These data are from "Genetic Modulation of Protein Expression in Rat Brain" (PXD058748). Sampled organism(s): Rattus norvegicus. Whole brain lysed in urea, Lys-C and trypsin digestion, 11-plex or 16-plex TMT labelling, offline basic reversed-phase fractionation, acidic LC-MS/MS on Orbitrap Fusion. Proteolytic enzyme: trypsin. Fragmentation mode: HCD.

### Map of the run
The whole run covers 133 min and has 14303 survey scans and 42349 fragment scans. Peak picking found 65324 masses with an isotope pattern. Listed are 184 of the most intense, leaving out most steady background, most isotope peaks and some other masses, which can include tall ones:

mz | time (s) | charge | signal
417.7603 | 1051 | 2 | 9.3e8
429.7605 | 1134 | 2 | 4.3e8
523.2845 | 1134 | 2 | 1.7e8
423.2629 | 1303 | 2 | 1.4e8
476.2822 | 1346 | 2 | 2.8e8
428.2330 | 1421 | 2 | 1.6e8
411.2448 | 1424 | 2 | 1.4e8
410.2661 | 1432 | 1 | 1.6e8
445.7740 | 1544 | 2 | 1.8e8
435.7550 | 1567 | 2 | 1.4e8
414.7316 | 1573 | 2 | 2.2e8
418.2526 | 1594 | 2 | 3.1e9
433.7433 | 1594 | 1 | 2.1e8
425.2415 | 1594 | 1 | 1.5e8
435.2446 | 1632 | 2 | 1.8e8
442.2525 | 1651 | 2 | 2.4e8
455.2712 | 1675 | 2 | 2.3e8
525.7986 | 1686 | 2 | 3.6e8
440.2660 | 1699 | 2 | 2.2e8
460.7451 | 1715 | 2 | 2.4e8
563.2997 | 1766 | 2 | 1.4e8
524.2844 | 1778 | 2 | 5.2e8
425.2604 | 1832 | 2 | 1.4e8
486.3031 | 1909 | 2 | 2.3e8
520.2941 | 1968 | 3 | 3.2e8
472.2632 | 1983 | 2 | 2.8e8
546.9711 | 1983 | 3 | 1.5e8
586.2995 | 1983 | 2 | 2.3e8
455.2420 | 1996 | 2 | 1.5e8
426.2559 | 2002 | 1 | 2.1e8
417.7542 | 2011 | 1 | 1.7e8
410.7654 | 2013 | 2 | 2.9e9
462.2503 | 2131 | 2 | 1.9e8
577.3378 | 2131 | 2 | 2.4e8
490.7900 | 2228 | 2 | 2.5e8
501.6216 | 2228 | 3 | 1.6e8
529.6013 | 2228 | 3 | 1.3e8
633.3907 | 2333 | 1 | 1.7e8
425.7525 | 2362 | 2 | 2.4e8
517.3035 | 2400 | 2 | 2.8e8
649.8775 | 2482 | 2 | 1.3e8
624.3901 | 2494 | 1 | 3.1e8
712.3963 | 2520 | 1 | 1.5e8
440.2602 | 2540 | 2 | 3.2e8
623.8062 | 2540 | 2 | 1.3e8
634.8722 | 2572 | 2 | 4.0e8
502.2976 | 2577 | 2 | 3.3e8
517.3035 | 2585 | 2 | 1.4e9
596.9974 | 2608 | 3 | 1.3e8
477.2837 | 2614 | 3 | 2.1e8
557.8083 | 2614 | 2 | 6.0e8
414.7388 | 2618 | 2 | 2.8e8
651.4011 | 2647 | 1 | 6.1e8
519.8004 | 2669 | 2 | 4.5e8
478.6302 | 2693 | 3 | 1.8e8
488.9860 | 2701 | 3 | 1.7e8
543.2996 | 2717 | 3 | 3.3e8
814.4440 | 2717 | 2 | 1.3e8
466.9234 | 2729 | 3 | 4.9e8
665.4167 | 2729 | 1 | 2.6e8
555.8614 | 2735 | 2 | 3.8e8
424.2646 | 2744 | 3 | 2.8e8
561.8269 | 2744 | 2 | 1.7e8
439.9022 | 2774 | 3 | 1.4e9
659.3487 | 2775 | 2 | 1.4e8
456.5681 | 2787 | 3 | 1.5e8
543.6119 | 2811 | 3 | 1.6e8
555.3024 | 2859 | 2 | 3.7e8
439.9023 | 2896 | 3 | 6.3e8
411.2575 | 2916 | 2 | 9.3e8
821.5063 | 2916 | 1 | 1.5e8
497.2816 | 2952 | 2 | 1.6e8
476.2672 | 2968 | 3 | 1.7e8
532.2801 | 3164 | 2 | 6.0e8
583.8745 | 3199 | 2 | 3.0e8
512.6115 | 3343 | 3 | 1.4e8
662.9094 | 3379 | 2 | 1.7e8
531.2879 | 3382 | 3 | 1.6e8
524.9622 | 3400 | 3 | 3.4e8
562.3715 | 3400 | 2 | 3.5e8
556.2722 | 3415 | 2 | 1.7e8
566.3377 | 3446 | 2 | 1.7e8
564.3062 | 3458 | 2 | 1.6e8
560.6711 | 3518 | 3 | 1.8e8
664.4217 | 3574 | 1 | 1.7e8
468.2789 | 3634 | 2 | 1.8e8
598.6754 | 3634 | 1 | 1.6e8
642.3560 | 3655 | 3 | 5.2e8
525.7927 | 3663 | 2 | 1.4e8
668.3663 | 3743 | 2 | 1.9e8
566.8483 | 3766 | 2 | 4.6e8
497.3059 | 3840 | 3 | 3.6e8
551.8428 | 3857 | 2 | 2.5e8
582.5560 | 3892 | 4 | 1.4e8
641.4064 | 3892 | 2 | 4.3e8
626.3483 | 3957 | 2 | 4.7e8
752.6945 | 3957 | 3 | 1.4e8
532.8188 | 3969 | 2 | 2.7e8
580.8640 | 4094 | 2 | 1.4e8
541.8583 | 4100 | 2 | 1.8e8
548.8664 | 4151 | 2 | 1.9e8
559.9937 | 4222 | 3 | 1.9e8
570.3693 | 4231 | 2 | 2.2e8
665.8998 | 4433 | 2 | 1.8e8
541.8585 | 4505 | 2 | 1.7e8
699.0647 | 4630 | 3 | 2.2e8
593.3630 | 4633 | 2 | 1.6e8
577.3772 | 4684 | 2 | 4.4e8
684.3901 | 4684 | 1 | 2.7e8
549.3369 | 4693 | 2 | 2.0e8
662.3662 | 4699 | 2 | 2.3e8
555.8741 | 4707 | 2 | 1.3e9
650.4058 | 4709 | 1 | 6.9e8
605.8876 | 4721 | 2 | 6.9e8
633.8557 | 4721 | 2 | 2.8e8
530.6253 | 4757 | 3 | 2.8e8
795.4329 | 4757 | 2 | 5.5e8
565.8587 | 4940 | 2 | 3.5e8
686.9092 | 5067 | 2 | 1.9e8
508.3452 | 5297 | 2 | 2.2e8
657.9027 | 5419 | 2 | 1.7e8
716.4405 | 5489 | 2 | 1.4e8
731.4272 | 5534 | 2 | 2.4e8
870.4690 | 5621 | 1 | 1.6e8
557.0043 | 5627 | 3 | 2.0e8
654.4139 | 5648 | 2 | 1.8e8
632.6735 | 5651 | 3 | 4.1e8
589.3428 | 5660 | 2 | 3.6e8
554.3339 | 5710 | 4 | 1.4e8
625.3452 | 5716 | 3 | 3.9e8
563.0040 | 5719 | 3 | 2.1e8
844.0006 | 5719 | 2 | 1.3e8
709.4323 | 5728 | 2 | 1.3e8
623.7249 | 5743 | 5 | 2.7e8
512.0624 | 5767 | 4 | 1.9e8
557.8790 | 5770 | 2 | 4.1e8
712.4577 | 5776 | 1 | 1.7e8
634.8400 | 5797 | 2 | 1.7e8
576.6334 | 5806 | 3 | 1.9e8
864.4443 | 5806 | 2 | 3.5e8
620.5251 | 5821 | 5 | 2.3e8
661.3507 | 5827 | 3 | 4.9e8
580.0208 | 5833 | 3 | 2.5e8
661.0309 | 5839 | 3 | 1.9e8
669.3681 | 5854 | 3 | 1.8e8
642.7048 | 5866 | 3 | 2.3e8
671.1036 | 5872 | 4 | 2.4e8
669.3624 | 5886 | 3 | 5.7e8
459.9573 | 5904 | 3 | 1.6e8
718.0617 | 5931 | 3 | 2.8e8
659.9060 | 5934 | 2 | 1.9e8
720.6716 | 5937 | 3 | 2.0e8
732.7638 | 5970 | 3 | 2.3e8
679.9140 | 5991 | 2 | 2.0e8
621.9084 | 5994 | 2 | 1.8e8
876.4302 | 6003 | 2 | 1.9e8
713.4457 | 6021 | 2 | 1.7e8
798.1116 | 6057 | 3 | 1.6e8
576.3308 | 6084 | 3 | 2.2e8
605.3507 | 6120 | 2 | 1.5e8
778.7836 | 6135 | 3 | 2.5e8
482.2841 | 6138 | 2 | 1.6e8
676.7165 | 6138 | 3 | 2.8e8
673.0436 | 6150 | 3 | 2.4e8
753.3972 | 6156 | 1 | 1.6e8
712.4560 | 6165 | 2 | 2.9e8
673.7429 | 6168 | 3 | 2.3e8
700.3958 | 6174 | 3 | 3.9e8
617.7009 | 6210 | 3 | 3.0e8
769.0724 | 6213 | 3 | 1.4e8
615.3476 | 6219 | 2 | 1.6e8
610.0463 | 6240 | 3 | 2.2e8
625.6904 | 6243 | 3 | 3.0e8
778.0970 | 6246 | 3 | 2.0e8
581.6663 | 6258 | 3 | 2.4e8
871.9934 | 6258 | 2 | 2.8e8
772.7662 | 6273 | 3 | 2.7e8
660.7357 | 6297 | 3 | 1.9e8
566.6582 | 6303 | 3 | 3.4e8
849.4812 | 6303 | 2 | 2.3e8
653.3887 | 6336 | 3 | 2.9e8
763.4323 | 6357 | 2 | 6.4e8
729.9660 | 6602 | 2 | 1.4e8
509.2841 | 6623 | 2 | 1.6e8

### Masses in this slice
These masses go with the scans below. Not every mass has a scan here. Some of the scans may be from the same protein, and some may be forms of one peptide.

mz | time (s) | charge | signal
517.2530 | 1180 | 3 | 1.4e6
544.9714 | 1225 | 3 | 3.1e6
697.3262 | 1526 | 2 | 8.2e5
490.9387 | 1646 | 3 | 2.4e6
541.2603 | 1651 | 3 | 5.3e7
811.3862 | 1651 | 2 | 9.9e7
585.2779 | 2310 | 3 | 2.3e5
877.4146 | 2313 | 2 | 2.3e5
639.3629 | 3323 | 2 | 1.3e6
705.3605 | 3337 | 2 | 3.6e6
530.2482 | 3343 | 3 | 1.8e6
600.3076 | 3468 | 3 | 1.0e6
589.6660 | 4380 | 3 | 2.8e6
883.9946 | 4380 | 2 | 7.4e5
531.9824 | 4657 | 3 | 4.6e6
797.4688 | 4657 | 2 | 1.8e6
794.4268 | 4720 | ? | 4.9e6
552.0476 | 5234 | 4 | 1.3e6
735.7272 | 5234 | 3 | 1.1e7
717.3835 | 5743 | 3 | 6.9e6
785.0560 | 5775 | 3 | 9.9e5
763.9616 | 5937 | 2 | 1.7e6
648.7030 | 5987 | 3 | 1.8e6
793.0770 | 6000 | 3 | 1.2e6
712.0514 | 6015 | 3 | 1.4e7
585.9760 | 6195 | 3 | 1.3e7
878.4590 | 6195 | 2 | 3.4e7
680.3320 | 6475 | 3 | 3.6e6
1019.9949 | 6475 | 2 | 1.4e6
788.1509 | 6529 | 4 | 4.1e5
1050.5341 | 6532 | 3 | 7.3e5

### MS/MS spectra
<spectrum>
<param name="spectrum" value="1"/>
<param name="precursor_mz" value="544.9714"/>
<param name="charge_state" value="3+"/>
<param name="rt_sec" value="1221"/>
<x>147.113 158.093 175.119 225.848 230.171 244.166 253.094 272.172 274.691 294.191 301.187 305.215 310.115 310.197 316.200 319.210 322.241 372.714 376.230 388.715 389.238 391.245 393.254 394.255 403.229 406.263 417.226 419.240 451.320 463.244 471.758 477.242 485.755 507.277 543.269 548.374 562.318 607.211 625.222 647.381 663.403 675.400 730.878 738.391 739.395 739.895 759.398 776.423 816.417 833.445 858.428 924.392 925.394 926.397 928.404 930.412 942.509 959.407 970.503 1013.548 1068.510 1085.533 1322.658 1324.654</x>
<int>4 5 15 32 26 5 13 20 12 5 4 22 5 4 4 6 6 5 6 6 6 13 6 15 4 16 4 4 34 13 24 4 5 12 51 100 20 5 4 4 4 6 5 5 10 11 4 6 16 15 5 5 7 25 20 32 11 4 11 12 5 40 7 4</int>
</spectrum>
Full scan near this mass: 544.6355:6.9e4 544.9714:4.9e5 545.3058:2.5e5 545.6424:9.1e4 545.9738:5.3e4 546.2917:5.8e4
Assignment: [TMTpro]-RGEEGHDPK[TMTpro] 0.99
From: Heterogeneous nuclear ribonucleoprotein A3 (Hnrnpa3, Q6URK4)
Peak identities: {"274.69": "y2^2+", "305.22": "whole tag", "310.12": "internal GHD", "388.72": "b4^2+", "417.23": "b5^2+", "451.32": "y1", "477.24": "b6-NH3^2+", "485.76": "b6^2+", "543.27": "b7^2+", "548.37": "y2", "647.38": "b3", "663.40": "y3", "759.40": "b4-NH3", "776.42": "b4", "816.42": "b5-NH3", "833.45": "b5", "942.51": "a6", "970.50": "b6", "1068.51": "b7-NH3", "1085.53": "b7"}

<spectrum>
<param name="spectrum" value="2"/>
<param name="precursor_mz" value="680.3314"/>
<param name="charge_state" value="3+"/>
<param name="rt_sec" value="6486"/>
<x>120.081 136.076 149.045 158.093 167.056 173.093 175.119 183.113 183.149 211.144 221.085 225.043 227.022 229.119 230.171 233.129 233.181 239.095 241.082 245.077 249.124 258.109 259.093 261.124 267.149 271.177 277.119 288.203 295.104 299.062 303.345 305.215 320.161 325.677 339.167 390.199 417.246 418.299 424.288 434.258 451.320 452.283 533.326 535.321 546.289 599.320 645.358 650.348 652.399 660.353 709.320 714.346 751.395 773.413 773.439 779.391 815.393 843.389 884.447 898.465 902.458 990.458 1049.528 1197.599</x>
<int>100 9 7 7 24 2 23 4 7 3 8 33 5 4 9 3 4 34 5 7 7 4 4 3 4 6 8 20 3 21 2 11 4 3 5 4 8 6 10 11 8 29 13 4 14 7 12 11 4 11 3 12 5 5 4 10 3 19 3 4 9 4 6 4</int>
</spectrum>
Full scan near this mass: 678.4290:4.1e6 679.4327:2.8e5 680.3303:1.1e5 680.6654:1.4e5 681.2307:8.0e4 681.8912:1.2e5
Assignment: [TMTpro]-FM[Oxidation]DEFFEQVEEIR 0.99
From: Syntaxin-1A (Stx1a, P32851) (or a close relative)
Peak identities: {"120.08": "imm F", "158.09": "y1-NH3", "175.12": "y1", "229.12": "internal VE", "241.08": "internal EE-H2O", "245.08": "internal DE", "249.12": "internal EF-CO", "258.11": "internal EQ", "259.09": "internal EE", "271.18": "y2-NH3", "277.12": "internal EF", "288.20": "y2", "305.22": "whole tag", "417.25": "y3", "424.29": "a1", "452.28": "b1", "535.32": "b2-CH4SO", "546.29": "y4", "599.32": "b2", "645.36": "y5", "650.35": "b3-CH4SO", "714.35": "b3", "773.41": "y6", "779.39": "b4-CH4SO", "815.39": "a4", "843.39": "b4", "884.45": "y7-H2O", "902.46": "y7", "990.46": "b5", "1049.53": "y8"}

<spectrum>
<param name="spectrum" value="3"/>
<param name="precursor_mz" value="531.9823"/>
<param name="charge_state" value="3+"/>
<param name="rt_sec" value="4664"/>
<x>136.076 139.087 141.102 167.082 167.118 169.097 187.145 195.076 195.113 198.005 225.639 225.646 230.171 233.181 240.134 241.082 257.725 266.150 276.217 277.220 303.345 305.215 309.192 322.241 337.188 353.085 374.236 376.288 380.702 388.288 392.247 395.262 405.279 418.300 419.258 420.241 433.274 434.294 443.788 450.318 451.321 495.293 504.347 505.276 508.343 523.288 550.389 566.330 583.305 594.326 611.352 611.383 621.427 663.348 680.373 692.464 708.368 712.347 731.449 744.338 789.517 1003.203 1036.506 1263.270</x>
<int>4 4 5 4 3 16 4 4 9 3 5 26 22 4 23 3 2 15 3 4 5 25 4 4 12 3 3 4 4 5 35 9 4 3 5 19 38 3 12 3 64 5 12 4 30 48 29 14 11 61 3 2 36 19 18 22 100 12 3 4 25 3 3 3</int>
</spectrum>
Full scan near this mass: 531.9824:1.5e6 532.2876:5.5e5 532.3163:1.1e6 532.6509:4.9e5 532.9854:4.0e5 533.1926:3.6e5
Assignment: [TMTpro]-SMANPPAAVK[TMTpro] 0.99
From: Cytoplasmic dynein 1 heavy chain 1 (Dync1h1, P38650)
Peak identities: {"141.10": "internal PA-CO", "167.12": "internal PP-CO", "169.10": "internal PA", "195.11": "internal PP", "240.13": "internal PAA", "266.15": "internal PPA", "305.22": "whole tag", "337.19": "internal PPAA", "392.25": "b1", "395.26": "y5^2+", "434.29": "y1-NH3", "443.79": "y6^2+", "451.32": "y1", "495.29": "a2", "505.28": "b2-H2O", "523.29": "b2", "550.39": "y2", "566.33": "a3", "594.33": "b3", "621.43": "y3", "680.37": "a4", "692.46": "y4", "708.37": "b4", "789.52": "y5"}

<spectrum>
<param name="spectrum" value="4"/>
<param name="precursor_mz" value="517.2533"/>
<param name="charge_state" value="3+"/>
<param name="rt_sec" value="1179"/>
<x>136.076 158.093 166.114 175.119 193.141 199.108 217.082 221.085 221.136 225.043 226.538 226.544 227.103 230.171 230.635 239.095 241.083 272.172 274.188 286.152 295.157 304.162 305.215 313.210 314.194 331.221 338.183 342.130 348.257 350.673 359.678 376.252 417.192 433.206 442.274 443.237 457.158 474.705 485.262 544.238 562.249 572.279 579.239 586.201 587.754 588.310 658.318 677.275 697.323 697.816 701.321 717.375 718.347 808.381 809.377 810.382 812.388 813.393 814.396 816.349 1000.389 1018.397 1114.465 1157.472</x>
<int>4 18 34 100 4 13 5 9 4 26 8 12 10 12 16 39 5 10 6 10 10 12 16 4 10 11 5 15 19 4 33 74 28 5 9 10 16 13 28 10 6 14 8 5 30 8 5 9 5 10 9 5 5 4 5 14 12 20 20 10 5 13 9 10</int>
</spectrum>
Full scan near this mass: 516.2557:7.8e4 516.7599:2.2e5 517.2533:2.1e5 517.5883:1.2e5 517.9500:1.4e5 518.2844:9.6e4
Assignment: [TMTpro]-APEDDEEERR 0.99
From: Mitochondrial inner membrane m-AAA protease component paraplegin (Spg7, Q7TT47)
Peak identities: {"158.09": "y1-NH3", "166.11": "y2^2+", "175.12": "y1", "199.11": "internal PE-CO", "227.10": "internal PE", "230.64": "y3^2+", "286.15": "y4-H2O^2+", "295.16": "y4^2+", "305.22": "whole tag", "313.21": "y2-H2O", "314.19": "y2-NH3", "331.22": "y2", "342.13": "internal PED", "348.26": "a1", "350.67": "y5-H2O^2+", "359.68": "y5^2+", "376.25": "b1", "417.19": "y6^2+", "443.24": "y3-NH3", "457.16": "internal PEDD", "474.71": "y7^2+", "544.24": "internal EEER", "572.28": "y4-NH3", "579.24": "y9-NH3^2+", "586.20": "internal PEDDE", "587.75": "y9^2+", "701.32": "y5-NH3", "717.38": "b4", "718.35": "y5", "814.40": "b5-H2O", "816.35": "y6-NH3", "1157.47": "y9-NH3"}

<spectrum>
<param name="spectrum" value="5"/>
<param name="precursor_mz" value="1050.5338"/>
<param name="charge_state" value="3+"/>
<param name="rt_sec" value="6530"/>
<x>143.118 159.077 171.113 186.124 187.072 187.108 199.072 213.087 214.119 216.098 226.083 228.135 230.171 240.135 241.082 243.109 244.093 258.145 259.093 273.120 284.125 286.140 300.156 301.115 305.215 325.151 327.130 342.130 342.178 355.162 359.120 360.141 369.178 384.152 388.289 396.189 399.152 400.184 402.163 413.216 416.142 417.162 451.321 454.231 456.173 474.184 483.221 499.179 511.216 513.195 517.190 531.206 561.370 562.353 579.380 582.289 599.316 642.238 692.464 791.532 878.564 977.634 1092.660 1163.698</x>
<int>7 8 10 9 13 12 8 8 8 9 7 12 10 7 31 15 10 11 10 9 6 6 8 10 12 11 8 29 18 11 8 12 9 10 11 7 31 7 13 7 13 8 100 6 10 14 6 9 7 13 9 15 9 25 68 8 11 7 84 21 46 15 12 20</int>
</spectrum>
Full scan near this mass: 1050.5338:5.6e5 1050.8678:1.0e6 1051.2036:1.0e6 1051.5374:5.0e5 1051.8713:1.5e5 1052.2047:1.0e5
Assignment: [Acetyl]-SETGGGEDGSAGLEVSAVQNVADVSVLQK[TMTpro] 0.90
From: Cytoplasmic dynein 1 heavy chain 1 (Dync1h1, P38650)
Peak identities: {"143.12": "internal GL-CO", "159.08": "internal TG", "171.11": "internal GL", "186.12": "internal NV-CO", "187.07": "internal GE", "187.11": "internal VS", "214.12": "internal NV", "216.10": "internal TGG", "226.08": "internal GGE-H2O", "228.14": "internal VQ", "240.14": "internal VSA-H2O", "241.08": "b2-H2O", "243.11": "internal QN", "244.09": "internal GGE", "258.15": "internal VSA", "259.09": "b2", "273.12": "internal TGGG", "286.14": "internal VAD", "300.16": "internal GLE", "301.12": "internal GGGE", "305.22": "whole tag", "342.13": "b3-H2O", "342.18": "internal VQN", "359.12": "internal GGED", "360.14": "b3", "399.15": "b4-H2O", "400.18": "internal NVAD", "413.22": "internal AVQN", "417.16": "b4", "451.32": "y1", "456.17": "b5-H2O", "474.18": "b5", "513.20": "b6-H2O", "531.21": "b6", "561.37": "y2-H2O", "562.35": "y2-NH3", "579.38": "y2", "642.24": "b7-H2O", "692.46": "y3", "791.53": "y4", "878.56": "y5", "977.63": "y6", "1092.66": "y7", "1163.70": "y8"}

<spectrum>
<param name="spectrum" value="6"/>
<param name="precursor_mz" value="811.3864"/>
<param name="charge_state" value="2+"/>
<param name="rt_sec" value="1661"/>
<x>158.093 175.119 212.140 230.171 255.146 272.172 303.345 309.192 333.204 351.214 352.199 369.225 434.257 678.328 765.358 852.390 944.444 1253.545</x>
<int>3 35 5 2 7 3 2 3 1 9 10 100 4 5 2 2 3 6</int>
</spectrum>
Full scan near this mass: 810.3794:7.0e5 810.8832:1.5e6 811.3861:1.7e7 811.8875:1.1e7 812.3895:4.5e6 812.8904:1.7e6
Assignment: [TMTpro]-EEDSSAGTGDPPR 0.99
From: Ubiquitin carboxyl-terminal hydrolase (Usp5, A6ILL7)
Peak identities: {"158.09": "y1-NH3", "175.12": "y1", "255.15": "y2-NH3", "272.17": "y2", "351.21": "y3-H2O", "352.20": "y3-NH3", "369.23": "y3", "434.26": "b1", "678.33": "b3", "765.36": "b4", "852.39": "b5", "944.44": "y10", "1253.55": "b10"}

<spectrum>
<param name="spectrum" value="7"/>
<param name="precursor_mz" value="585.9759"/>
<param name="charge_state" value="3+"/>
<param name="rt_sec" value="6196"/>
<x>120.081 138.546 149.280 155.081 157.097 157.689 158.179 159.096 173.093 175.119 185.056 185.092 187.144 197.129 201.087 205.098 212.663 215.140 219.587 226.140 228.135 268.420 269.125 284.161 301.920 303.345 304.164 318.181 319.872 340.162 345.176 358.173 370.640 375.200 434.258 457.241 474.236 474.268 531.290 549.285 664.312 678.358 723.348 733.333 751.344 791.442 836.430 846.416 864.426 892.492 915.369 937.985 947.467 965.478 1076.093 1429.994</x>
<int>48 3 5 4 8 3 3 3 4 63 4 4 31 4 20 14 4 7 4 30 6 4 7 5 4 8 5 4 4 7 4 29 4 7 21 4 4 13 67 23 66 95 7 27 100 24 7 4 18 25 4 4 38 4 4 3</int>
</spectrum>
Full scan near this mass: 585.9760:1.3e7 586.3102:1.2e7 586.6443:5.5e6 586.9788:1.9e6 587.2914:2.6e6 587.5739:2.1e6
Assignment: [TMTpro]-EDDSLTIFGVAER 0.99
From: Neurofascin (Nfasc, P97685)
Peak identities: {"120.08": "imm F", "157.10": "internal GV", "173.09": "internal AE-CO", "175.12": "y1", "187.14": "internal LT-CO", "197.13": "internal LT-H2O", "201.09": "internal AE", "205.10": "internal FG", "215.14": "internal LT", "228.14": "internal GVA", "304.16": "y2", "318.18": "internal IFG", "358.17": "y3-NH3", "375.20": "y3", "434.26": "b1", "457.24": "y4-NH3", "474.27": "y4", "531.29": "y5", "549.29": "b2", "664.31": "b3", "678.36": "y6", "723.35": "a4", "733.33": "b4-H2O", "751.34": "b4", "791.44": "y7", "836.43": "a5", "846.42": "b5-H2O", "864.43": "b5", "892.49": "y8", "947.47": "b6-H2O", "965.48": "b6"}

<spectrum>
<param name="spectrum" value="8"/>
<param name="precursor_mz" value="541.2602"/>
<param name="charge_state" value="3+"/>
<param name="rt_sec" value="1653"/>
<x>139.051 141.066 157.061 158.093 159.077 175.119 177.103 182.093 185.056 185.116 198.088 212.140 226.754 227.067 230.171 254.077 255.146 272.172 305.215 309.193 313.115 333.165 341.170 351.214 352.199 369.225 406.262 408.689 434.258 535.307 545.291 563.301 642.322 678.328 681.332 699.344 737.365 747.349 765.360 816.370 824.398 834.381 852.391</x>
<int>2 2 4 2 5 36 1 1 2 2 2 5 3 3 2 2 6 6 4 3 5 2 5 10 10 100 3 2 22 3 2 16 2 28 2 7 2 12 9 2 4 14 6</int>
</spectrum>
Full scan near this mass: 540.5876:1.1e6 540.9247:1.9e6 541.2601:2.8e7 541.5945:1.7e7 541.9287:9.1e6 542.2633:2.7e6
The same neutral mass as scan 6, at another charge and at about the same time. Shared peaks include scan 6's b1, b3, b4, b5, y1, y2 and y3.
Assignment: [TMTpro]-EEDSSAGTGDPPR 0.99
From: Ubiquitin carboxyl-terminal hydrolase (Usp5, A6ILL7)
Peak identities: {"141.07": "internal SA-H2O", "158.09": "y1-NH3", "159.08": "internal SA", "175.12": "y1", "185.12": "y3^2+", "255.15": "y2-NH3", "272.17": "y2", "305.22": "whole tag", "341.17": "y7-H2O^2+", "351.21": "y3-H2O", "352.20": "y3-NH3", "369.23": "y3", "406.26": "a1", "434.26": "b1", "535.31": "a2", "545.29": "b2-H2O", "563.30": "b2", "642.32": "y6", "678.33": "b3", "681.33": "y7-H2O", "699.34": "y7", "737.37": "a4", "747.35": "b4-H2O", "765.36": "b4", "824.40": "a5", "834.38": "b5-H2O", "852.39": "b5"}

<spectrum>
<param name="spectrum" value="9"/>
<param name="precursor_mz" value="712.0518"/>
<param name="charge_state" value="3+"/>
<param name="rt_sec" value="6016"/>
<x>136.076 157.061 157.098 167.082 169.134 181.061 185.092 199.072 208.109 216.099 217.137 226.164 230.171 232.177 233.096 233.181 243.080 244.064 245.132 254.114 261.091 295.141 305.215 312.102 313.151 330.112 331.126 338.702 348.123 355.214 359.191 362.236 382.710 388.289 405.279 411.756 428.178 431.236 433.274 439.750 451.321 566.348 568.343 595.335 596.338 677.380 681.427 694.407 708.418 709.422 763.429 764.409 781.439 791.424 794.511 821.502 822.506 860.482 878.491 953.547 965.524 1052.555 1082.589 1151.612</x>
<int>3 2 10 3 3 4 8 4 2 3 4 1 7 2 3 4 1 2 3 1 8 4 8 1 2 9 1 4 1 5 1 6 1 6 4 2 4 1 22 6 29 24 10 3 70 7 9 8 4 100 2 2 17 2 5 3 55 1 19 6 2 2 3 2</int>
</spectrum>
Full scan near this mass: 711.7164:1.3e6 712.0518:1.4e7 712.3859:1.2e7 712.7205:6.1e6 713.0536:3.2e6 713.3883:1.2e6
Assignment: [TMTpro]-GAYLLMESSPSQDK[TMTpro] 0.99
From: Monoglyceride lipase (Mgll, Q8R431)
Peak identities: {"136.08": "imm Y", "157.10": "internal SP-CO", "167.08": "internal SP-H2O", "185.09": "internal SP", "216.10": "internal SQ", "217.14": "internal LM-CO", "226.16": "y1^2+", "233.10": "internal ME-CO", "243.08": "internal ME-H2O", "245.13": "internal LM", "261.09": "internal ME", "295.14": "internal PSQ-H2O", "305.22": "whole tag", "313.15": "internal PSQ", "330.11": "internal MES-H2O", "331.13": "internal SQD", "338.70": "y3-H2O^2+", "348.12": "internal MES", "362.24": "b1", "382.71": "y4-NH3^2+", "405.28": "a2", "428.18": "internal PSQD", "431.24": "y5-NH3^2+", "433.27": "b2", "439.75": "y5^2+", "451.32": "y1", "566.35": "y2", "568.34": "a3", "596.34": "b3", "677.38": "y3-NH3", "681.43": "a4", "694.41": "y3", "709.42": "b4", "763.43": "y4-H2O", "764.41": "y4-NH3", "781.44": "y4", "794.51": "a5", "822.51": "b5", "860.48": "y5-H2O", "878.49": "y5", "953.55": "b6", "965.52": "y6", "1052.56": "y7", "1082.59": "b7", "1151.61": "b8-H2O"}

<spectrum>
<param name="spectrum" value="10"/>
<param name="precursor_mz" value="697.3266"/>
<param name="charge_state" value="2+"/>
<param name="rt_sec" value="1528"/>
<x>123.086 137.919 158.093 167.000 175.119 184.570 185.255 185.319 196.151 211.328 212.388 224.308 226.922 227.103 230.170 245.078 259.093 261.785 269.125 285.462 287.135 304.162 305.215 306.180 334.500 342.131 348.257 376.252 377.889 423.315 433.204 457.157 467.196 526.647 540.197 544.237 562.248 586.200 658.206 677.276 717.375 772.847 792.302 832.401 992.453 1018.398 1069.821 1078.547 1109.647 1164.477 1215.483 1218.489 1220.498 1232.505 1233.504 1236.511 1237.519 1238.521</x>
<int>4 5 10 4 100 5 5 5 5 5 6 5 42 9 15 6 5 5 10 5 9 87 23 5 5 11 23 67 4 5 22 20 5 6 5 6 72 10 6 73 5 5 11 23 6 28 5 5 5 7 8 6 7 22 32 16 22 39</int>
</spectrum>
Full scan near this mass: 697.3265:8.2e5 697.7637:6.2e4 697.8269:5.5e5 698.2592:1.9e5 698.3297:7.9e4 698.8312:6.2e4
Compared with scan 4, the neutral mass is about 156.10 Da lighter. Shared peaks include that scan's b1, b4 and y1. Moved by the same mass: that scan's y5 to 562.25 (y4 here).
Assignment: [TMTpro]-APEDDEEER 0.99
From: Mitochondrial inner membrane m-AAA protease component paraplegin (Spg7, Q7TT47)
Peak identities: {"158.09": "y1-NH3", "175.12": "y1", "227.10": "internal PE", "245.08": "internal ED", "259.09": "internal EE", "287.14": "y2-NH3", "304.16": "y2", "305.22": "whole tag", "342.13": "internal PED", "348.26": "a1", "376.25": "b1", "433.20": "y3", "457.16": "internal PEDD", "544.24": "y4-H2O", "562.25": "y4", "586.20": "internal PEDDE", "677.28": "y5", "717.38": "b4", "792.30": "y6", "832.40": "b5", "1018.40": "y8"}

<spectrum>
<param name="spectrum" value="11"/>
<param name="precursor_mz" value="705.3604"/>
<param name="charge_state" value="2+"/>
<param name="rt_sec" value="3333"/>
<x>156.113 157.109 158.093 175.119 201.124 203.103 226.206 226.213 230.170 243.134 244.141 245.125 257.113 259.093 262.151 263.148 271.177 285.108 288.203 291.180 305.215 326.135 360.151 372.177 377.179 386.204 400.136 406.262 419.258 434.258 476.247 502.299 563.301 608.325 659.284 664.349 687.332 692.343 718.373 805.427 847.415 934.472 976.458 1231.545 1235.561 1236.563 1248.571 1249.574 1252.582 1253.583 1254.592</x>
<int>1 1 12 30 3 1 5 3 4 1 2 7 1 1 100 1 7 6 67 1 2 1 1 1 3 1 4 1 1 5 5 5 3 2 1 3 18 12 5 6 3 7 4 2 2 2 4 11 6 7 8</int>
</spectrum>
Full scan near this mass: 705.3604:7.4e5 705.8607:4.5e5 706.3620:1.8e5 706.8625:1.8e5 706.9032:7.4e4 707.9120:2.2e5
Assignment: [TMTpro]-EEEIEVDSR 0.99
From: Nucleolar and coiled-body phosphoprotein 1 (Nolc1, P41777)
Peak identities: {"157.11": "y1-H2O", "158.09": "y1-NH3", "175.12": "y1", "243.13": "internal EI", "244.14": "y2-H2O", "245.13": "y2-NH3", "259.09": "internal EE", "262.15": "y2", "305.22": "whole tag", "360.15": "y3-NH3", "372.18": "internal EEI", "377.18": "y3", "406.26": "a1", "434.26": "b1", "476.25": "y4", "563.30": "b2", "664.35": "a3", "692.34": "b3", "718.37": "y6", "805.43": "b4", "847.42": "y7", "934.47": "b5", "976.46": "y8"}

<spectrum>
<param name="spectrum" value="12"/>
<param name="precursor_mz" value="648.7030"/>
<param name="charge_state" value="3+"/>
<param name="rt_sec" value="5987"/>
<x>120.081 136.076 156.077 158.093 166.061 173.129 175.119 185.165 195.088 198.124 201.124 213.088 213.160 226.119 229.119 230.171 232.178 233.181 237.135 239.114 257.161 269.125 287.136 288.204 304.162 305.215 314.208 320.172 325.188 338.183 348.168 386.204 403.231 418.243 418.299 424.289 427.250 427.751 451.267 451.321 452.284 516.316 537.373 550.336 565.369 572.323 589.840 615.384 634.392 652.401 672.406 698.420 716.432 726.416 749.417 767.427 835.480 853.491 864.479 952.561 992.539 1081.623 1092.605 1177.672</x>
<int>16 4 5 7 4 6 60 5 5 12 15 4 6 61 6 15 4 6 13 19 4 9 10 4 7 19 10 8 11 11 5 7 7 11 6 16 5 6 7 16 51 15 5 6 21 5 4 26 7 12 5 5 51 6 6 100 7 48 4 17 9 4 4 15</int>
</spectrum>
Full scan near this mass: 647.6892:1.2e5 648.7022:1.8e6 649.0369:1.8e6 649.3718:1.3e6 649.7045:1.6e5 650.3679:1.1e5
Assignment: [TMTpro]-FLSDPQVHTVLVER 0.99
From: Cytoplasmic dynein 1 heavy chain 1 (Dync1h1, P38650)
Peak identities: {"120.08": "imm F", "158.09": "y1-NH3", "173.13": "internal LS-CO", "175.12": "y1", "185.17": "internal VL-CO", "198.12": "internal PQ-CO", "201.12": "internal LS", "213.09": "internal DP", "213.16": "internal VL", "226.12": "internal PQ", "229.12": "internal VE", "237.14": "internal VH", "239.11": "internal HT", "287.14": "y2-NH3", "304.16": "y2", "305.22": "whole tag", "314.21": "internal TVL", "320.17": "internal VHT-H2O", "325.19": "internal PQV", "338.18": "internal VHT", "386.20": "y3-NH3", "403.23": "y3", "418.24": "y7-H2O^2+", "424.29": "a1", "427.25": "y7^2+", "451.27": "internal HTVL", "452.28": "b1", "516.32": "y4", "537.37": "a2", "565.37": "b2", "615.38": "y5", "634.39": "b3-H2O", "652.40": "b3", "698.42": "y6-H2O", "716.43": "y6", "749.42": "b4-H2O", "767.43": "b4", "835.48": "y7-H2O", "853.49": "y7", "864.48": "b5", "952.56": "y8", "992.54": "b6", "1177.67": "y10"}

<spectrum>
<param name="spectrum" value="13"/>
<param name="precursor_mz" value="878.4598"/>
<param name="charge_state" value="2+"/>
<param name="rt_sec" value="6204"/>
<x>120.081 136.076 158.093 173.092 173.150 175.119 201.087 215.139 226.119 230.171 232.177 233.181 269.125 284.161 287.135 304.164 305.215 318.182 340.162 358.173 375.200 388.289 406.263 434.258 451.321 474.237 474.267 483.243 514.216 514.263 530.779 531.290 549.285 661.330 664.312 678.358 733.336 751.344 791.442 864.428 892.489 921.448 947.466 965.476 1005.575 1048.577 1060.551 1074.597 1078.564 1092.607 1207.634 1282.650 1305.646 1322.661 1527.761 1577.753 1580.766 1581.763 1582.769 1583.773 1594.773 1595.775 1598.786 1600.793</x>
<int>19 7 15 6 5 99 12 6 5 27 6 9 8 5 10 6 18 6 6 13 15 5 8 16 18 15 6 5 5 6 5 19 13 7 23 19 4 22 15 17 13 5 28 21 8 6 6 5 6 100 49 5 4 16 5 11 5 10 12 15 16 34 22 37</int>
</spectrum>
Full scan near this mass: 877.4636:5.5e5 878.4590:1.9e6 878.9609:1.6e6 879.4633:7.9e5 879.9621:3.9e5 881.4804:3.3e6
Same neutral mass as scan 7, at another charge and at about the same time. Recurring here: scan 7's y1, y2, y3, y4, y5, y6, y7 and y8.
Assignment: [TMTpro]-EDDSLTIFGVAER 0.99
From: Neurofascin (Nfasc, P97685)
Peak identities: {"120.08": "imm F", "158.09": "y1-NH3", "173.09": "internal AE-CO", "175.12": "y1", "201.09": "internal AE", "215.14": "internal LT", "287.14": "y2-NH3", "304.16": "y2", "305.22": "whole tag", "318.18": "internal IFG", "358.17": "y3-NH3", "375.20": "y3", "406.26": "a1", "434.26": "b1", "474.27": "y4", "514.26": "y5-NH3", "531.29": "y5", "549.29": "b2", "661.33": "y6-NH3", "664.31": "b3", "678.36": "y6", "733.34": "b4-H2O", "751.34": "b4", "791.44": "y7", "864.43": "b5", "892.49": "y8", "947.47": "b6-H2O", "965.48": "b6", "1005.58": "y9", "1060.55": "b7-H2O", "1074.60": "y10-H2O", "1078.56": "b7", "1092.61": "y10", "1207.63": "y11", "1282.65": "b9", "1305.65": "y12-NH3", "1322.66": "y12"}

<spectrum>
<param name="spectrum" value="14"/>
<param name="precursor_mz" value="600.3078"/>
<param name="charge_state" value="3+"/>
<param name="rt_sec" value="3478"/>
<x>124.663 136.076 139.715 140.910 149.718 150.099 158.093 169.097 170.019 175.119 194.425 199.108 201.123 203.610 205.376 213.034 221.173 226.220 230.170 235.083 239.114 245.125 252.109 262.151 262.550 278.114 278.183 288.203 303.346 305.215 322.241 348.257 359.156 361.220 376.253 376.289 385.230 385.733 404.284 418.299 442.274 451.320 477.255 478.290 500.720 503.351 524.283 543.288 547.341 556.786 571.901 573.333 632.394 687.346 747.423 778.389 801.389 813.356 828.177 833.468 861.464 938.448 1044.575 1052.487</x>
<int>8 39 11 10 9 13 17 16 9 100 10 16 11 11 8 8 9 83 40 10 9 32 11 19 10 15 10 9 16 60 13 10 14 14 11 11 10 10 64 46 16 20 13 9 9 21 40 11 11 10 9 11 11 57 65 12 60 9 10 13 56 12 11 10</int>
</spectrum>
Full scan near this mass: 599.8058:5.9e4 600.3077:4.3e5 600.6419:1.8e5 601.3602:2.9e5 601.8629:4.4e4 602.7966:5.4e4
Assignment: [TMTpro]-VVEDNHNYYVSR 0.99
From: Plexin domain containing 1 (Plxdc1, D3ZEE4)
Peak identities: {"136.08": "imm Y", "158.09": "y1-NH3", "175.12": "y1", "245.13": "y2-NH3", "252.11": "internal NH", "262.15": "y2", "278.11": "internal NY", "305.22": "whole tag", "361.22": "y3", "376.29": "a1", "404.28": "b1", "503.35": "b2", "524.28": "y4", "556.79": "b7^2+", "632.39": "b3", "687.35": "y5", "747.42": "b4", "801.39": "y6", "833.47": "a5", "861.46": "b5", "938.45": "y7", "1052.49": "y8"}

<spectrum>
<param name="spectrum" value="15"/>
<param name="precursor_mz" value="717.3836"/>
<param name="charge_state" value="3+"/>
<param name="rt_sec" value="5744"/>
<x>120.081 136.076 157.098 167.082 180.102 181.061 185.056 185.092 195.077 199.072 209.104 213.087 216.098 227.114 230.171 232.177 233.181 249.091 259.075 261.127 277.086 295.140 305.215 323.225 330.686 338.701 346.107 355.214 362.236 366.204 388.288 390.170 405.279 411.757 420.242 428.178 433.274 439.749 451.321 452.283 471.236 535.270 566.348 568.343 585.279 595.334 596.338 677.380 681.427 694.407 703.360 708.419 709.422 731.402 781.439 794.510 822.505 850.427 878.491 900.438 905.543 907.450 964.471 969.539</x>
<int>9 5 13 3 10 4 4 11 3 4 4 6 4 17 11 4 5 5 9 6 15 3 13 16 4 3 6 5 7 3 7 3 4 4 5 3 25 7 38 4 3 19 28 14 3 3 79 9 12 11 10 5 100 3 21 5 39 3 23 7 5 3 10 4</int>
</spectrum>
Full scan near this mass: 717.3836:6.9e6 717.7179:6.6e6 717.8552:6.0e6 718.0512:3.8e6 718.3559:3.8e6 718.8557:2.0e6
Against scan 9, the neutral mass is about 16.00 Da heavier. The peaks in common include that scan's b4, b5, y1, y2, y3, y4, y5 and y5^2+. Shifted by that mass: scan 9's b6 to 969.54.
Assignment: [TMTpro]-GAYLLM[Oxidation]ESSPSQDK[TMTpro] 0.99
From: Monoglyceride lipase (Mgll, Q8R431)
Peak identities: {"136.08": "imm Y", "157.10": "internal SP-CO", "167.08": "internal SP-H2O", "185.09": "internal SP", "216.10": "internal SQ", "249.09": "internal M[Oxidation]E-CO", "259.08": "internal M[Oxidation]E-H2O", "261.13": "internal LM[Oxidation]", "277.09": "internal M[Oxidation]E", "305.22": "whole tag", "338.70": "y3-H2O^2+", "362.24": "b1", "390.17": "internal LM[Oxidation]E", "405.28": "a2", "428.18": "internal PSQD", "433.27": "b2", "439.75": "y5^2+", "451.32": "y1", "566.35": "y2", "568.34": "a3", "596.34": "b3", "677.38": "y3-NH3", "681.43": "a4", "694.41": "y3", "709.42": "b4", "781.44": "y4", "794.51": "a5", "822.51": "b5", "850.43": "y12-H2O^2+", "878.49": "y5", "905.54": "b6-CH4SO", "969.54": "b6"}

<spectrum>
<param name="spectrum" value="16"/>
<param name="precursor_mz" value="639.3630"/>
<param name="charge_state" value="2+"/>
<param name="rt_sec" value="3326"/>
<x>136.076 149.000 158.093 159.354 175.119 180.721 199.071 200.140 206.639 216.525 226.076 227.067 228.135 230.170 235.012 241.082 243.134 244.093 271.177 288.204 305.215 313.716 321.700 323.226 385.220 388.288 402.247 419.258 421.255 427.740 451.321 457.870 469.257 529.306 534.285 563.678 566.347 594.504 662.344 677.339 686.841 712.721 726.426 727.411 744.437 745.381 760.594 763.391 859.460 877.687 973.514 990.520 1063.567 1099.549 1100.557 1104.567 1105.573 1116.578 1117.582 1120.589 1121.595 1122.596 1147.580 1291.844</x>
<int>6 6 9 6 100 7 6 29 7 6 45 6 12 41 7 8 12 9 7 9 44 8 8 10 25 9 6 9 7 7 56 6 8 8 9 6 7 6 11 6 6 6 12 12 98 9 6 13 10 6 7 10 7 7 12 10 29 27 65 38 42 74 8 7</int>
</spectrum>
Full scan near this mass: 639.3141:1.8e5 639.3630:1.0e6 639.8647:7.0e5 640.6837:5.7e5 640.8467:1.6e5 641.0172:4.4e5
Assignment: [TMTpro]-NDQTLNIR 0.95
From: Complex I assembly factor TMEM126B, mitochondrial (Tmem126b, B2RZD2)
Peak identities: {"158.09": "y1-NH3", "175.12": "y1", "271.18": "y2-NH3", "288.20": "y2", "305.22": "whole tag", "385.22": "y3-NH3", "402.25": "y3", "419.26": "b1", "534.29": "b2", "662.34": "b3", "726.43": "y6-H2O", "727.41": "y6-NH3", "744.44": "y6", "745.38": "b4-H2O", "763.39": "b4", "859.46": "y7", "990.52": "b6"}

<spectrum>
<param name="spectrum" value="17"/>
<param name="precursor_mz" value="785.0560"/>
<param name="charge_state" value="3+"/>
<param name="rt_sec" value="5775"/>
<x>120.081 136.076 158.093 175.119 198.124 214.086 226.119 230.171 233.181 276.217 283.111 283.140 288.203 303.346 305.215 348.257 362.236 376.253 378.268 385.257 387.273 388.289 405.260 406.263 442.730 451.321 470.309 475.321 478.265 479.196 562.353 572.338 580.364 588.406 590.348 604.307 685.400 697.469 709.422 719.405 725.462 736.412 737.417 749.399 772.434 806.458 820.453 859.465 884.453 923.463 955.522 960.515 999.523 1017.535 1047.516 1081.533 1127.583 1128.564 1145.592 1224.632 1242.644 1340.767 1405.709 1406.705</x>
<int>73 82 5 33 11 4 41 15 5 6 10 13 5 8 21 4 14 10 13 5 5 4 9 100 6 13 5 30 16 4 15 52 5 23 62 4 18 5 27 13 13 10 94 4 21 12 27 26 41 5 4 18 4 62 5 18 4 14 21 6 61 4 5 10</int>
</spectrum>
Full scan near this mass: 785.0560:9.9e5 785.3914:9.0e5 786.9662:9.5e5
Assignment: [TMTpro]-TPSFM[Oxidation]YPQGTSSSQM[Oxidation]VLR 0.99
From: Neurofascin (Nfasc, P97685)
Peak identities: {"120.08": "imm F", "136.08": "imm Y", "158.09": "y1-NH3", "175.12": "y1", "198.12": "internal PQ-CO", "226.12": "internal PQ", "283.14": "internal PQG", "288.20": "y2", "305.22": "whole tag", "378.27": "a1", "387.27": "y3", "406.26": "b1", "470.31": "y4-CH4SO", "475.32": "a2", "479.20": "internal PSFM[Oxidation]", "562.35": "a3", "572.34": "b3-H2O", "590.35": "b3", "685.40": "y6-CH4SO", "709.42": "a4", "719.41": "b4-H2O", "737.42": "b4", "749.40": "y6", "772.43": "y7-CH4SO", "820.45": "b5-CH4SO", "859.47": "y8-CH4SO", "884.45": "b5", "923.46": "y8", "960.52": "y9-CH4SO", "1017.54": "y10-CH4SO", "1047.52": "b6", "1081.53": "y10", "1145.59": "y11-CH4SO", "1242.64": "y12-CH4SO", "1405.71": "y13-CH4SO"}

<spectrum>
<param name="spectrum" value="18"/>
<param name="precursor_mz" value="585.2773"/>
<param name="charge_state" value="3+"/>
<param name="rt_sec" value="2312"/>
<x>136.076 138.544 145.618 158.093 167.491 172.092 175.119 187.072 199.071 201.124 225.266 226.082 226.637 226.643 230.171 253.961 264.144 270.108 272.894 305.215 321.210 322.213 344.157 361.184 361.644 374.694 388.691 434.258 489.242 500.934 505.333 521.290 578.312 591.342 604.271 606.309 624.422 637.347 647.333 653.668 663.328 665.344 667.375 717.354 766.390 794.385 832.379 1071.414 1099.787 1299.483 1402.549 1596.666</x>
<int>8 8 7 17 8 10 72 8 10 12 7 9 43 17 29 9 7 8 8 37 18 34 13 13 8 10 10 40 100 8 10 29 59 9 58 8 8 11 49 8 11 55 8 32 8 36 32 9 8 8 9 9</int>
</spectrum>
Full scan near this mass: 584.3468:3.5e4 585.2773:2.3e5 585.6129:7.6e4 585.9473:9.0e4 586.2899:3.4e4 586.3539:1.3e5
Assignment: [TMTpro]-ESGSEQDLDGAGER 0.99
From: Zinc finger CCCH domain-containing protein 18 (Zc3h18, Q6TQE1)
Peak identities: {"158.09": "y1-NH3", "172.09": "y3-H2O^2+", "175.12": "y1", "187.07": "internal GE", "305.22": "whole tag", "344.16": "y3-NH3", "361.18": "y3", "434.26": "b1", "489.24": "y5", "521.29": "b2", "578.31": "b3", "604.27": "y6", "637.35": "a4", "647.33": "b4-H2O", "665.34": "b4", "717.35": "y7", "766.39": "a5", "794.39": "b5", "832.38": "y8"}

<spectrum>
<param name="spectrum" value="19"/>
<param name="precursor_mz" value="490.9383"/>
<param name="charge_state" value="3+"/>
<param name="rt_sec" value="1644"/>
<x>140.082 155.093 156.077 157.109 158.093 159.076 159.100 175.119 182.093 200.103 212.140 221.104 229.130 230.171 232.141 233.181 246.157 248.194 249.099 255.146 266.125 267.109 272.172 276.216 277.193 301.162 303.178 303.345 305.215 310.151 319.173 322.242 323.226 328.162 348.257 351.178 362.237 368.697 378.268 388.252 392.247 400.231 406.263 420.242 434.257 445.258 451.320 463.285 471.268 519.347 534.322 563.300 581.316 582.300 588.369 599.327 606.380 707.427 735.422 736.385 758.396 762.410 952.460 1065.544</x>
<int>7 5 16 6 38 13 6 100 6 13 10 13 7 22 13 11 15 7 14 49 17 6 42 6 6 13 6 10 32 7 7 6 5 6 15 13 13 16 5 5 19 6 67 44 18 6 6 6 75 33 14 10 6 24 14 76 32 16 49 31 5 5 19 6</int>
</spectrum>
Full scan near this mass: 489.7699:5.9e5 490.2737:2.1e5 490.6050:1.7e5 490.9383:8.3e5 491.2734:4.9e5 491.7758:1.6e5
Assignment: [TMTpro]-TLSEHQAQPR 0.99
From: Fibrinogen C domain containing 1 (Fibcd1, D4ADA1)
Peak identities: {"157.11": "y1-H2O", "158.09": "y1-NH3", "175.12": "y1", "200.10": "internal QA", "249.10": "internal EH-H2O", "255.15": "y2-NH3", "266.13": "internal HQ", "267.11": "internal EH", "272.17": "y2", "305.22": "whole tag", "328.16": "internal QAQ", "368.70": "y6^2+", "378.27": "a1", "400.23": "y3", "406.26": "b1", "471.27": "y4", "519.35": "b2", "582.30": "y5-NH3", "588.37": "b3-H2O", "599.33": "y5", "606.38": "b3", "707.43": "a4", "735.42": "b4", "736.39": "y6", "952.46": "y8", "1065.54": "y9"}

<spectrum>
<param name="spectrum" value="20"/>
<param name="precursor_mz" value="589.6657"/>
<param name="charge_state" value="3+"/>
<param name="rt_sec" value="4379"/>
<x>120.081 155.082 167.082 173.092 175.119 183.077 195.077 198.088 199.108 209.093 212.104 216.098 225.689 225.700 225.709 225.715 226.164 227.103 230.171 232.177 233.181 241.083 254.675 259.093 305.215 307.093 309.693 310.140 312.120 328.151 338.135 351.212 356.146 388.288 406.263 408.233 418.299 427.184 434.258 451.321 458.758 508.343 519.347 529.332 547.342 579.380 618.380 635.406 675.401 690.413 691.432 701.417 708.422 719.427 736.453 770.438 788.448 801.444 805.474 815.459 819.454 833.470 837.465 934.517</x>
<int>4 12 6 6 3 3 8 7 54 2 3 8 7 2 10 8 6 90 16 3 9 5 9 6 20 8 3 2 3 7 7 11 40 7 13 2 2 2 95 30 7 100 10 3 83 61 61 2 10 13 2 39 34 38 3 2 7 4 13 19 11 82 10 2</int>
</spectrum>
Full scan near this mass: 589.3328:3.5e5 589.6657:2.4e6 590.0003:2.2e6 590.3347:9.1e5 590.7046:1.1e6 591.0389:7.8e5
Assignment: [TMTpro]-EIATNPEEAGK[TMTpro] 0.99
From: Rho GTPase activating protein 25 (Arhgap25, A0A8I6A5M6)
Peak identities: {"155.08": "internal AT-H2O", "173.09": "internal AT", "198.09": "internal TN-H2O", "199.11": "internal PE-CO", "209.09": "internal PE-H2O", "212.10": "internal NP", "216.10": "internal TN", "226.16": "y1^2+", "227.10": "internal PE", "241.08": "internal EE-H2O", "254.68": "y2^2+", "259.09": "internal EE", "305.22": "whole tag", "338.14": "internal PEE-H2O", "356.15": "internal PEE", "406.26": "a1", "427.18": "internal PEEA", "434.26": "b1", "451.32": "y1", "458.76": "y6-H2O^2+", "508.34": "y2", "519.35": "a2", "529.33": "b2-H2O", "547.34": "b2", "579.38": "y3", "618.38": "b3", "690.41": "y4-H2O", "691.43": "a4", "701.42": "b4-H2O", "708.42": "y4", "719.43": "b4", "805.47": "a5", "815.46": "b5-H2O", "819.45": "y5-H2O", "833.47": "b5", "837.47": "y5", "934.52": "y6"}

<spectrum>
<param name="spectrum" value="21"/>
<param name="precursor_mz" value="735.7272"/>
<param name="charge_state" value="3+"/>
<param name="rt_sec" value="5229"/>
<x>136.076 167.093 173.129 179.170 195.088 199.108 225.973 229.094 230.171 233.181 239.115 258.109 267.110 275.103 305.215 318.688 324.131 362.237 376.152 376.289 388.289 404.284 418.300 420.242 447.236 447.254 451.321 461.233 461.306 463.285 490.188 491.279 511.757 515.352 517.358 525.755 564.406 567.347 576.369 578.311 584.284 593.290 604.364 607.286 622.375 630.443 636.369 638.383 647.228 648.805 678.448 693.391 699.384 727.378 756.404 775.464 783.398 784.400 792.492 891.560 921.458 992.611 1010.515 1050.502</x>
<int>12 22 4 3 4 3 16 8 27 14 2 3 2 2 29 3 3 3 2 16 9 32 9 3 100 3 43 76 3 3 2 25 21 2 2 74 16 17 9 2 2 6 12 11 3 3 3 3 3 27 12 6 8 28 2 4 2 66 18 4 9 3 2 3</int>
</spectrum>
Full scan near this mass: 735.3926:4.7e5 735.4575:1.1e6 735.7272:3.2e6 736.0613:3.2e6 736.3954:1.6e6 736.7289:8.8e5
Assignment: [TMTpro]-VYC[Carbamidomethyl]GHEYTVNNLK[TMTpro] 0.99
From: Hydroxyacylglutathione hydrolase, mitochondrial (Hagh, A6HCX7)
Peak identities: {"136.08": "imm Y", "167.09": "internal GH-CO", "195.09": "internal GH", "229.09": "internal NN", "239.12": "internal HE-CO", "267.11": "internal HE", "305.22": "whole tag", "324.13": "internal GHE", "376.29": "a1", "404.28": "b1", "451.32": "y1", "461.23": "b5^2+", "525.76": "b6^2+", "564.41": "y2", "567.35": "b2", "607.29": "b7^2+", "648.81": "b8-H2O^2+", "678.45": "y3", "699.38": "a3", "727.38": "b3", "756.40": "a4", "775.46": "y4-NH3", "784.40": "b4", "792.49": "y4", "891.56": "y5", "921.46": "b5", "992.61": "y6", "1050.50": "b6"}

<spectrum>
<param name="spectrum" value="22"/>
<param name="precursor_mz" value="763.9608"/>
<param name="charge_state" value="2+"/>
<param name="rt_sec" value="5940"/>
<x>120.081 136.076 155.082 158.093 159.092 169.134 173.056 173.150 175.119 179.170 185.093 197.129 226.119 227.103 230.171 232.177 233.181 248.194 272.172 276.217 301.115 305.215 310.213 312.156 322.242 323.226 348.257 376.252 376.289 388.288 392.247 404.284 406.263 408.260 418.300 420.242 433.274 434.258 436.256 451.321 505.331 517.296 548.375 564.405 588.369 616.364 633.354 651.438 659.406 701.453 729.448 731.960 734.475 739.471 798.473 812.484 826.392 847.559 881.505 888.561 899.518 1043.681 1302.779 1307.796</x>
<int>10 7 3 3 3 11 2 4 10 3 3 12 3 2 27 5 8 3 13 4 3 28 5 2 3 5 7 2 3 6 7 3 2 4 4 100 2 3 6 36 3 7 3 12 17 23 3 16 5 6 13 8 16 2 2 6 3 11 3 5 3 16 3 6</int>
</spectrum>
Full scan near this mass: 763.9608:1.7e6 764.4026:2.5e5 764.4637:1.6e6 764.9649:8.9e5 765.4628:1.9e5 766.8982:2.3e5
Assignment: [TMTpro]-DPVLM[Oxidation]SLK[TMTpro] 0.99
From: Coronin (Coro2b, F1LMV9)
Peak identities: {"169.13": "internal PV-CO", "197.13": "internal PV", "305.22": "whole tag", "310.21": "internal PVL", "392.25": "a1", "420.24": "b1", "451.32": "y1", "517.30": "b2", "564.41": "y2", "588.37": "a3", "616.36": "b3", "651.44": "y3", "701.45": "a4", "729.45": "b4", "731.96": "precursor-CH4SO^2+", "734.48": "y4-CH4SO", "798.47": "y4", "812.48": "b5-CH4SO", "847.56": "y5-CH4SO", "899.52": "b6-CH4SO", "1043.68": "y7-CH4SO"}

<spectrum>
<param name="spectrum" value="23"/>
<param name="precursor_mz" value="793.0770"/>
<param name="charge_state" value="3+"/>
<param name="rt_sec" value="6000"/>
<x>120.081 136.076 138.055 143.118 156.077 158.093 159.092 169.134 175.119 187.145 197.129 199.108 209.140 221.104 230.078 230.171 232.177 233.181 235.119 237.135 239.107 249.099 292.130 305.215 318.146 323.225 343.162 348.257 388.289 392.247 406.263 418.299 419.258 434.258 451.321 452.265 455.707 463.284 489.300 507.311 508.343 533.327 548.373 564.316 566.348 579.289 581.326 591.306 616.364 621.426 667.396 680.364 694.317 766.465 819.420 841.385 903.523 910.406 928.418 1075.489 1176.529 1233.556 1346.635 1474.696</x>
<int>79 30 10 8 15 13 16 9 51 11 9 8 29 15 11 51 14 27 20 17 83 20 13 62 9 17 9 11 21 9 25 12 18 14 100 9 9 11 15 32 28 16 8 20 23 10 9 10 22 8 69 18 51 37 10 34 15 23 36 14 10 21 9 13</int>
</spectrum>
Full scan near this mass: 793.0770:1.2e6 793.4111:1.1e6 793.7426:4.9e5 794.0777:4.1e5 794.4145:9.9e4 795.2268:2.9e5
Assignment: [TMTpro]-NC[Carbamidomethyl]DFSFTGLQHVTDK[TMTpro] 0.99
From: tRNA N6-adenosine threonylcarbamoyltransferase, mitochondrial (Osgepl1, Q4V7F3)
Peak identities: {"120.08": "imm F", "209.14": "internal HV-CO", "237.14": "internal HV", "305.22": "whole tag", "419.26": "b1", "451.32": "y1", "452.27": "y5^2+", "566.35": "y2", "579.29": "b2", "667.40": "y3", "694.32": "b3", "766.47": "y4", "841.39": "b4", "903.52": "y5", "910.41": "b5-H2O", "928.42": "b5", "1075.49": "b6", "1176.53": "b7", "1233.56": "b8", "1346.64": "b9", "1474.70": "b10"}

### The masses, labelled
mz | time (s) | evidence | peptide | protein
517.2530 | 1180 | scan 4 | [TMTpro]-APEDDEEERR | Spg7
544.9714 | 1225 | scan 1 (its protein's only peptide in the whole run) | [TMTpro]-RGEEGHDPK[TMTpro] | Hnrnpa3 (rests on one peptide)
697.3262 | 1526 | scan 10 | [TMTpro]-APEDDEEER | Spg7
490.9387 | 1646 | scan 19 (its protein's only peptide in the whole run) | [TMTpro]-TLSEHQAQPR | Fibcd1 (rests on one peptide)
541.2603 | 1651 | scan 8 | [TMTpro]-EEDSSAGTGDPPR | Usp5
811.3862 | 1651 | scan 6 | [TMTpro]-EEDSSAGTGDPPR | Usp5
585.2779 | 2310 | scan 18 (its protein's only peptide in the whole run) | [TMTpro]-ESGSEQDLDGAGER | Zc3h18 (rests on one peptide)
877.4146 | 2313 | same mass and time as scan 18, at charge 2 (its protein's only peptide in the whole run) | [TMTpro]-ESGSEQDLDGAGER | Zc3h18 (rests on one peptide)
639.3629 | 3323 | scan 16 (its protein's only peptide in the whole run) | [TMTpro]-NDQTLNIR | Tmem126b (rests on one peptide)
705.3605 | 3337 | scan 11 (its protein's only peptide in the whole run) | [TMTpro]-EEEIEVDSR | Nolc1 (rests on one peptide)
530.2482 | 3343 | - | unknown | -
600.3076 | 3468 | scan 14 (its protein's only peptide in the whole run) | [TMTpro]-VVEDNHNYYVSR | Plxdc1 (rests on one peptide)
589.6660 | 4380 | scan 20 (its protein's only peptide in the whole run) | [TMTpro]-EIATNPEEAGK[TMTpro] | Arhgap25 (rests on one peptide)
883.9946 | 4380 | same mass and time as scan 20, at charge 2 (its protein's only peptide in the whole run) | [TMTpro]-EIATNPEEAGK[TMTpro] | Arhgap25 (rests on one peptide)
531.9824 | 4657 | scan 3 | [TMTpro]-SMANPPAAVK[TMTpro] | Dync1h1
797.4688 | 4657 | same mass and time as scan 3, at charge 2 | [TMTpro]-SMANPPAAVK[TMTpro] | Dync1h1
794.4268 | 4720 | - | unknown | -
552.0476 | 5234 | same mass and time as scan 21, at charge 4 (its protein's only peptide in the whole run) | [TMTpro]-VYC[Carbamidomethyl]GHEYTVNNLK[TMTpro] | Hagh (rests on one peptide)
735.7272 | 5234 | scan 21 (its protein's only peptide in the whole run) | [TMTpro]-VYC[Carbamidomethyl]GHEYTVNNLK[TMTpro] | Hagh (rests on one peptide)
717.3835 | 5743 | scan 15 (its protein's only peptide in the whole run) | [TMTpro]-GAYLLM[Oxidation]ESSPSQDK[TMTpro] | Mgll (rests on one peptide)
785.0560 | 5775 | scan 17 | [TMTpro]-TPSFM[Oxidation]YPQGTSSSQM[Oxidation]VLR | Nfasc
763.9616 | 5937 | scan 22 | [TMTpro]-DPVLM[Oxidation]SLK[TMTpro] | Coro2b
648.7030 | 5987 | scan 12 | [TMTpro]-FLSDPQVHTVLVER | Dync1h1
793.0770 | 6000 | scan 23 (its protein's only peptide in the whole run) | [TMTpro]-NC[Carbamidomethyl]DFSFTGLQHVTDK[TMTpro] | Osgepl1 (rests on one peptide)
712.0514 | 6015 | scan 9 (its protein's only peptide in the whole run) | [TMTpro]-GAYLLMESSPSQDK[TMTpro] | Mgll (rests on one peptide)
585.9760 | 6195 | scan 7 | [TMTpro]-EDDSLTIFGVAER | Nfasc
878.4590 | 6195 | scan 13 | [TMTpro]-EDDSLTIFGVAER | Nfasc
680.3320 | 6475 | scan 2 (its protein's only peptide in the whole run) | [TMTpro]-FM[Oxidation]DEFFEQVEEIR | Stx1a (or a close relative) (rests on one peptide)
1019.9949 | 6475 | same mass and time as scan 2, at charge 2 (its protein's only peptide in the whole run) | [TMTpro]-FM[Oxidation]DEFFEQVEEIR | Stx1a (or a close relative) (rests on one peptide)
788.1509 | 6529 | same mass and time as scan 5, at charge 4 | [Acetyl]-SETGGGEDGSAGLEVSAVQNVADVSVLQK[TMTpro] | Dync1h1
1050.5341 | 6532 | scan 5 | [Acetyl]-SETGGGEDGSAGLEVSAVQNVADVSVLQK[TMTpro] | Dync1h1

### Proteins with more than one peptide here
- Scans 3, 5 and 12: 3 peptides of Cytoplasmic dynein 1 heavy chain 1 (Dync1h1, P38650). These scans cover residues 2-30, 66-79 and 3307-3316 of its 4644 residues.
- Scans 4 and 10: 2 peptides of Mitochondrial inner membrane m-AAA protease component paraplegin (Spg7, Q7TT47). These scans cover residues 120-129 of its 781 residues.
- Scans 7, 13 and 17: 2 peptides of Neurofascin (Nfasc, P97685). These scans cover residues 243-260 and 573-585 of its 1240 residues.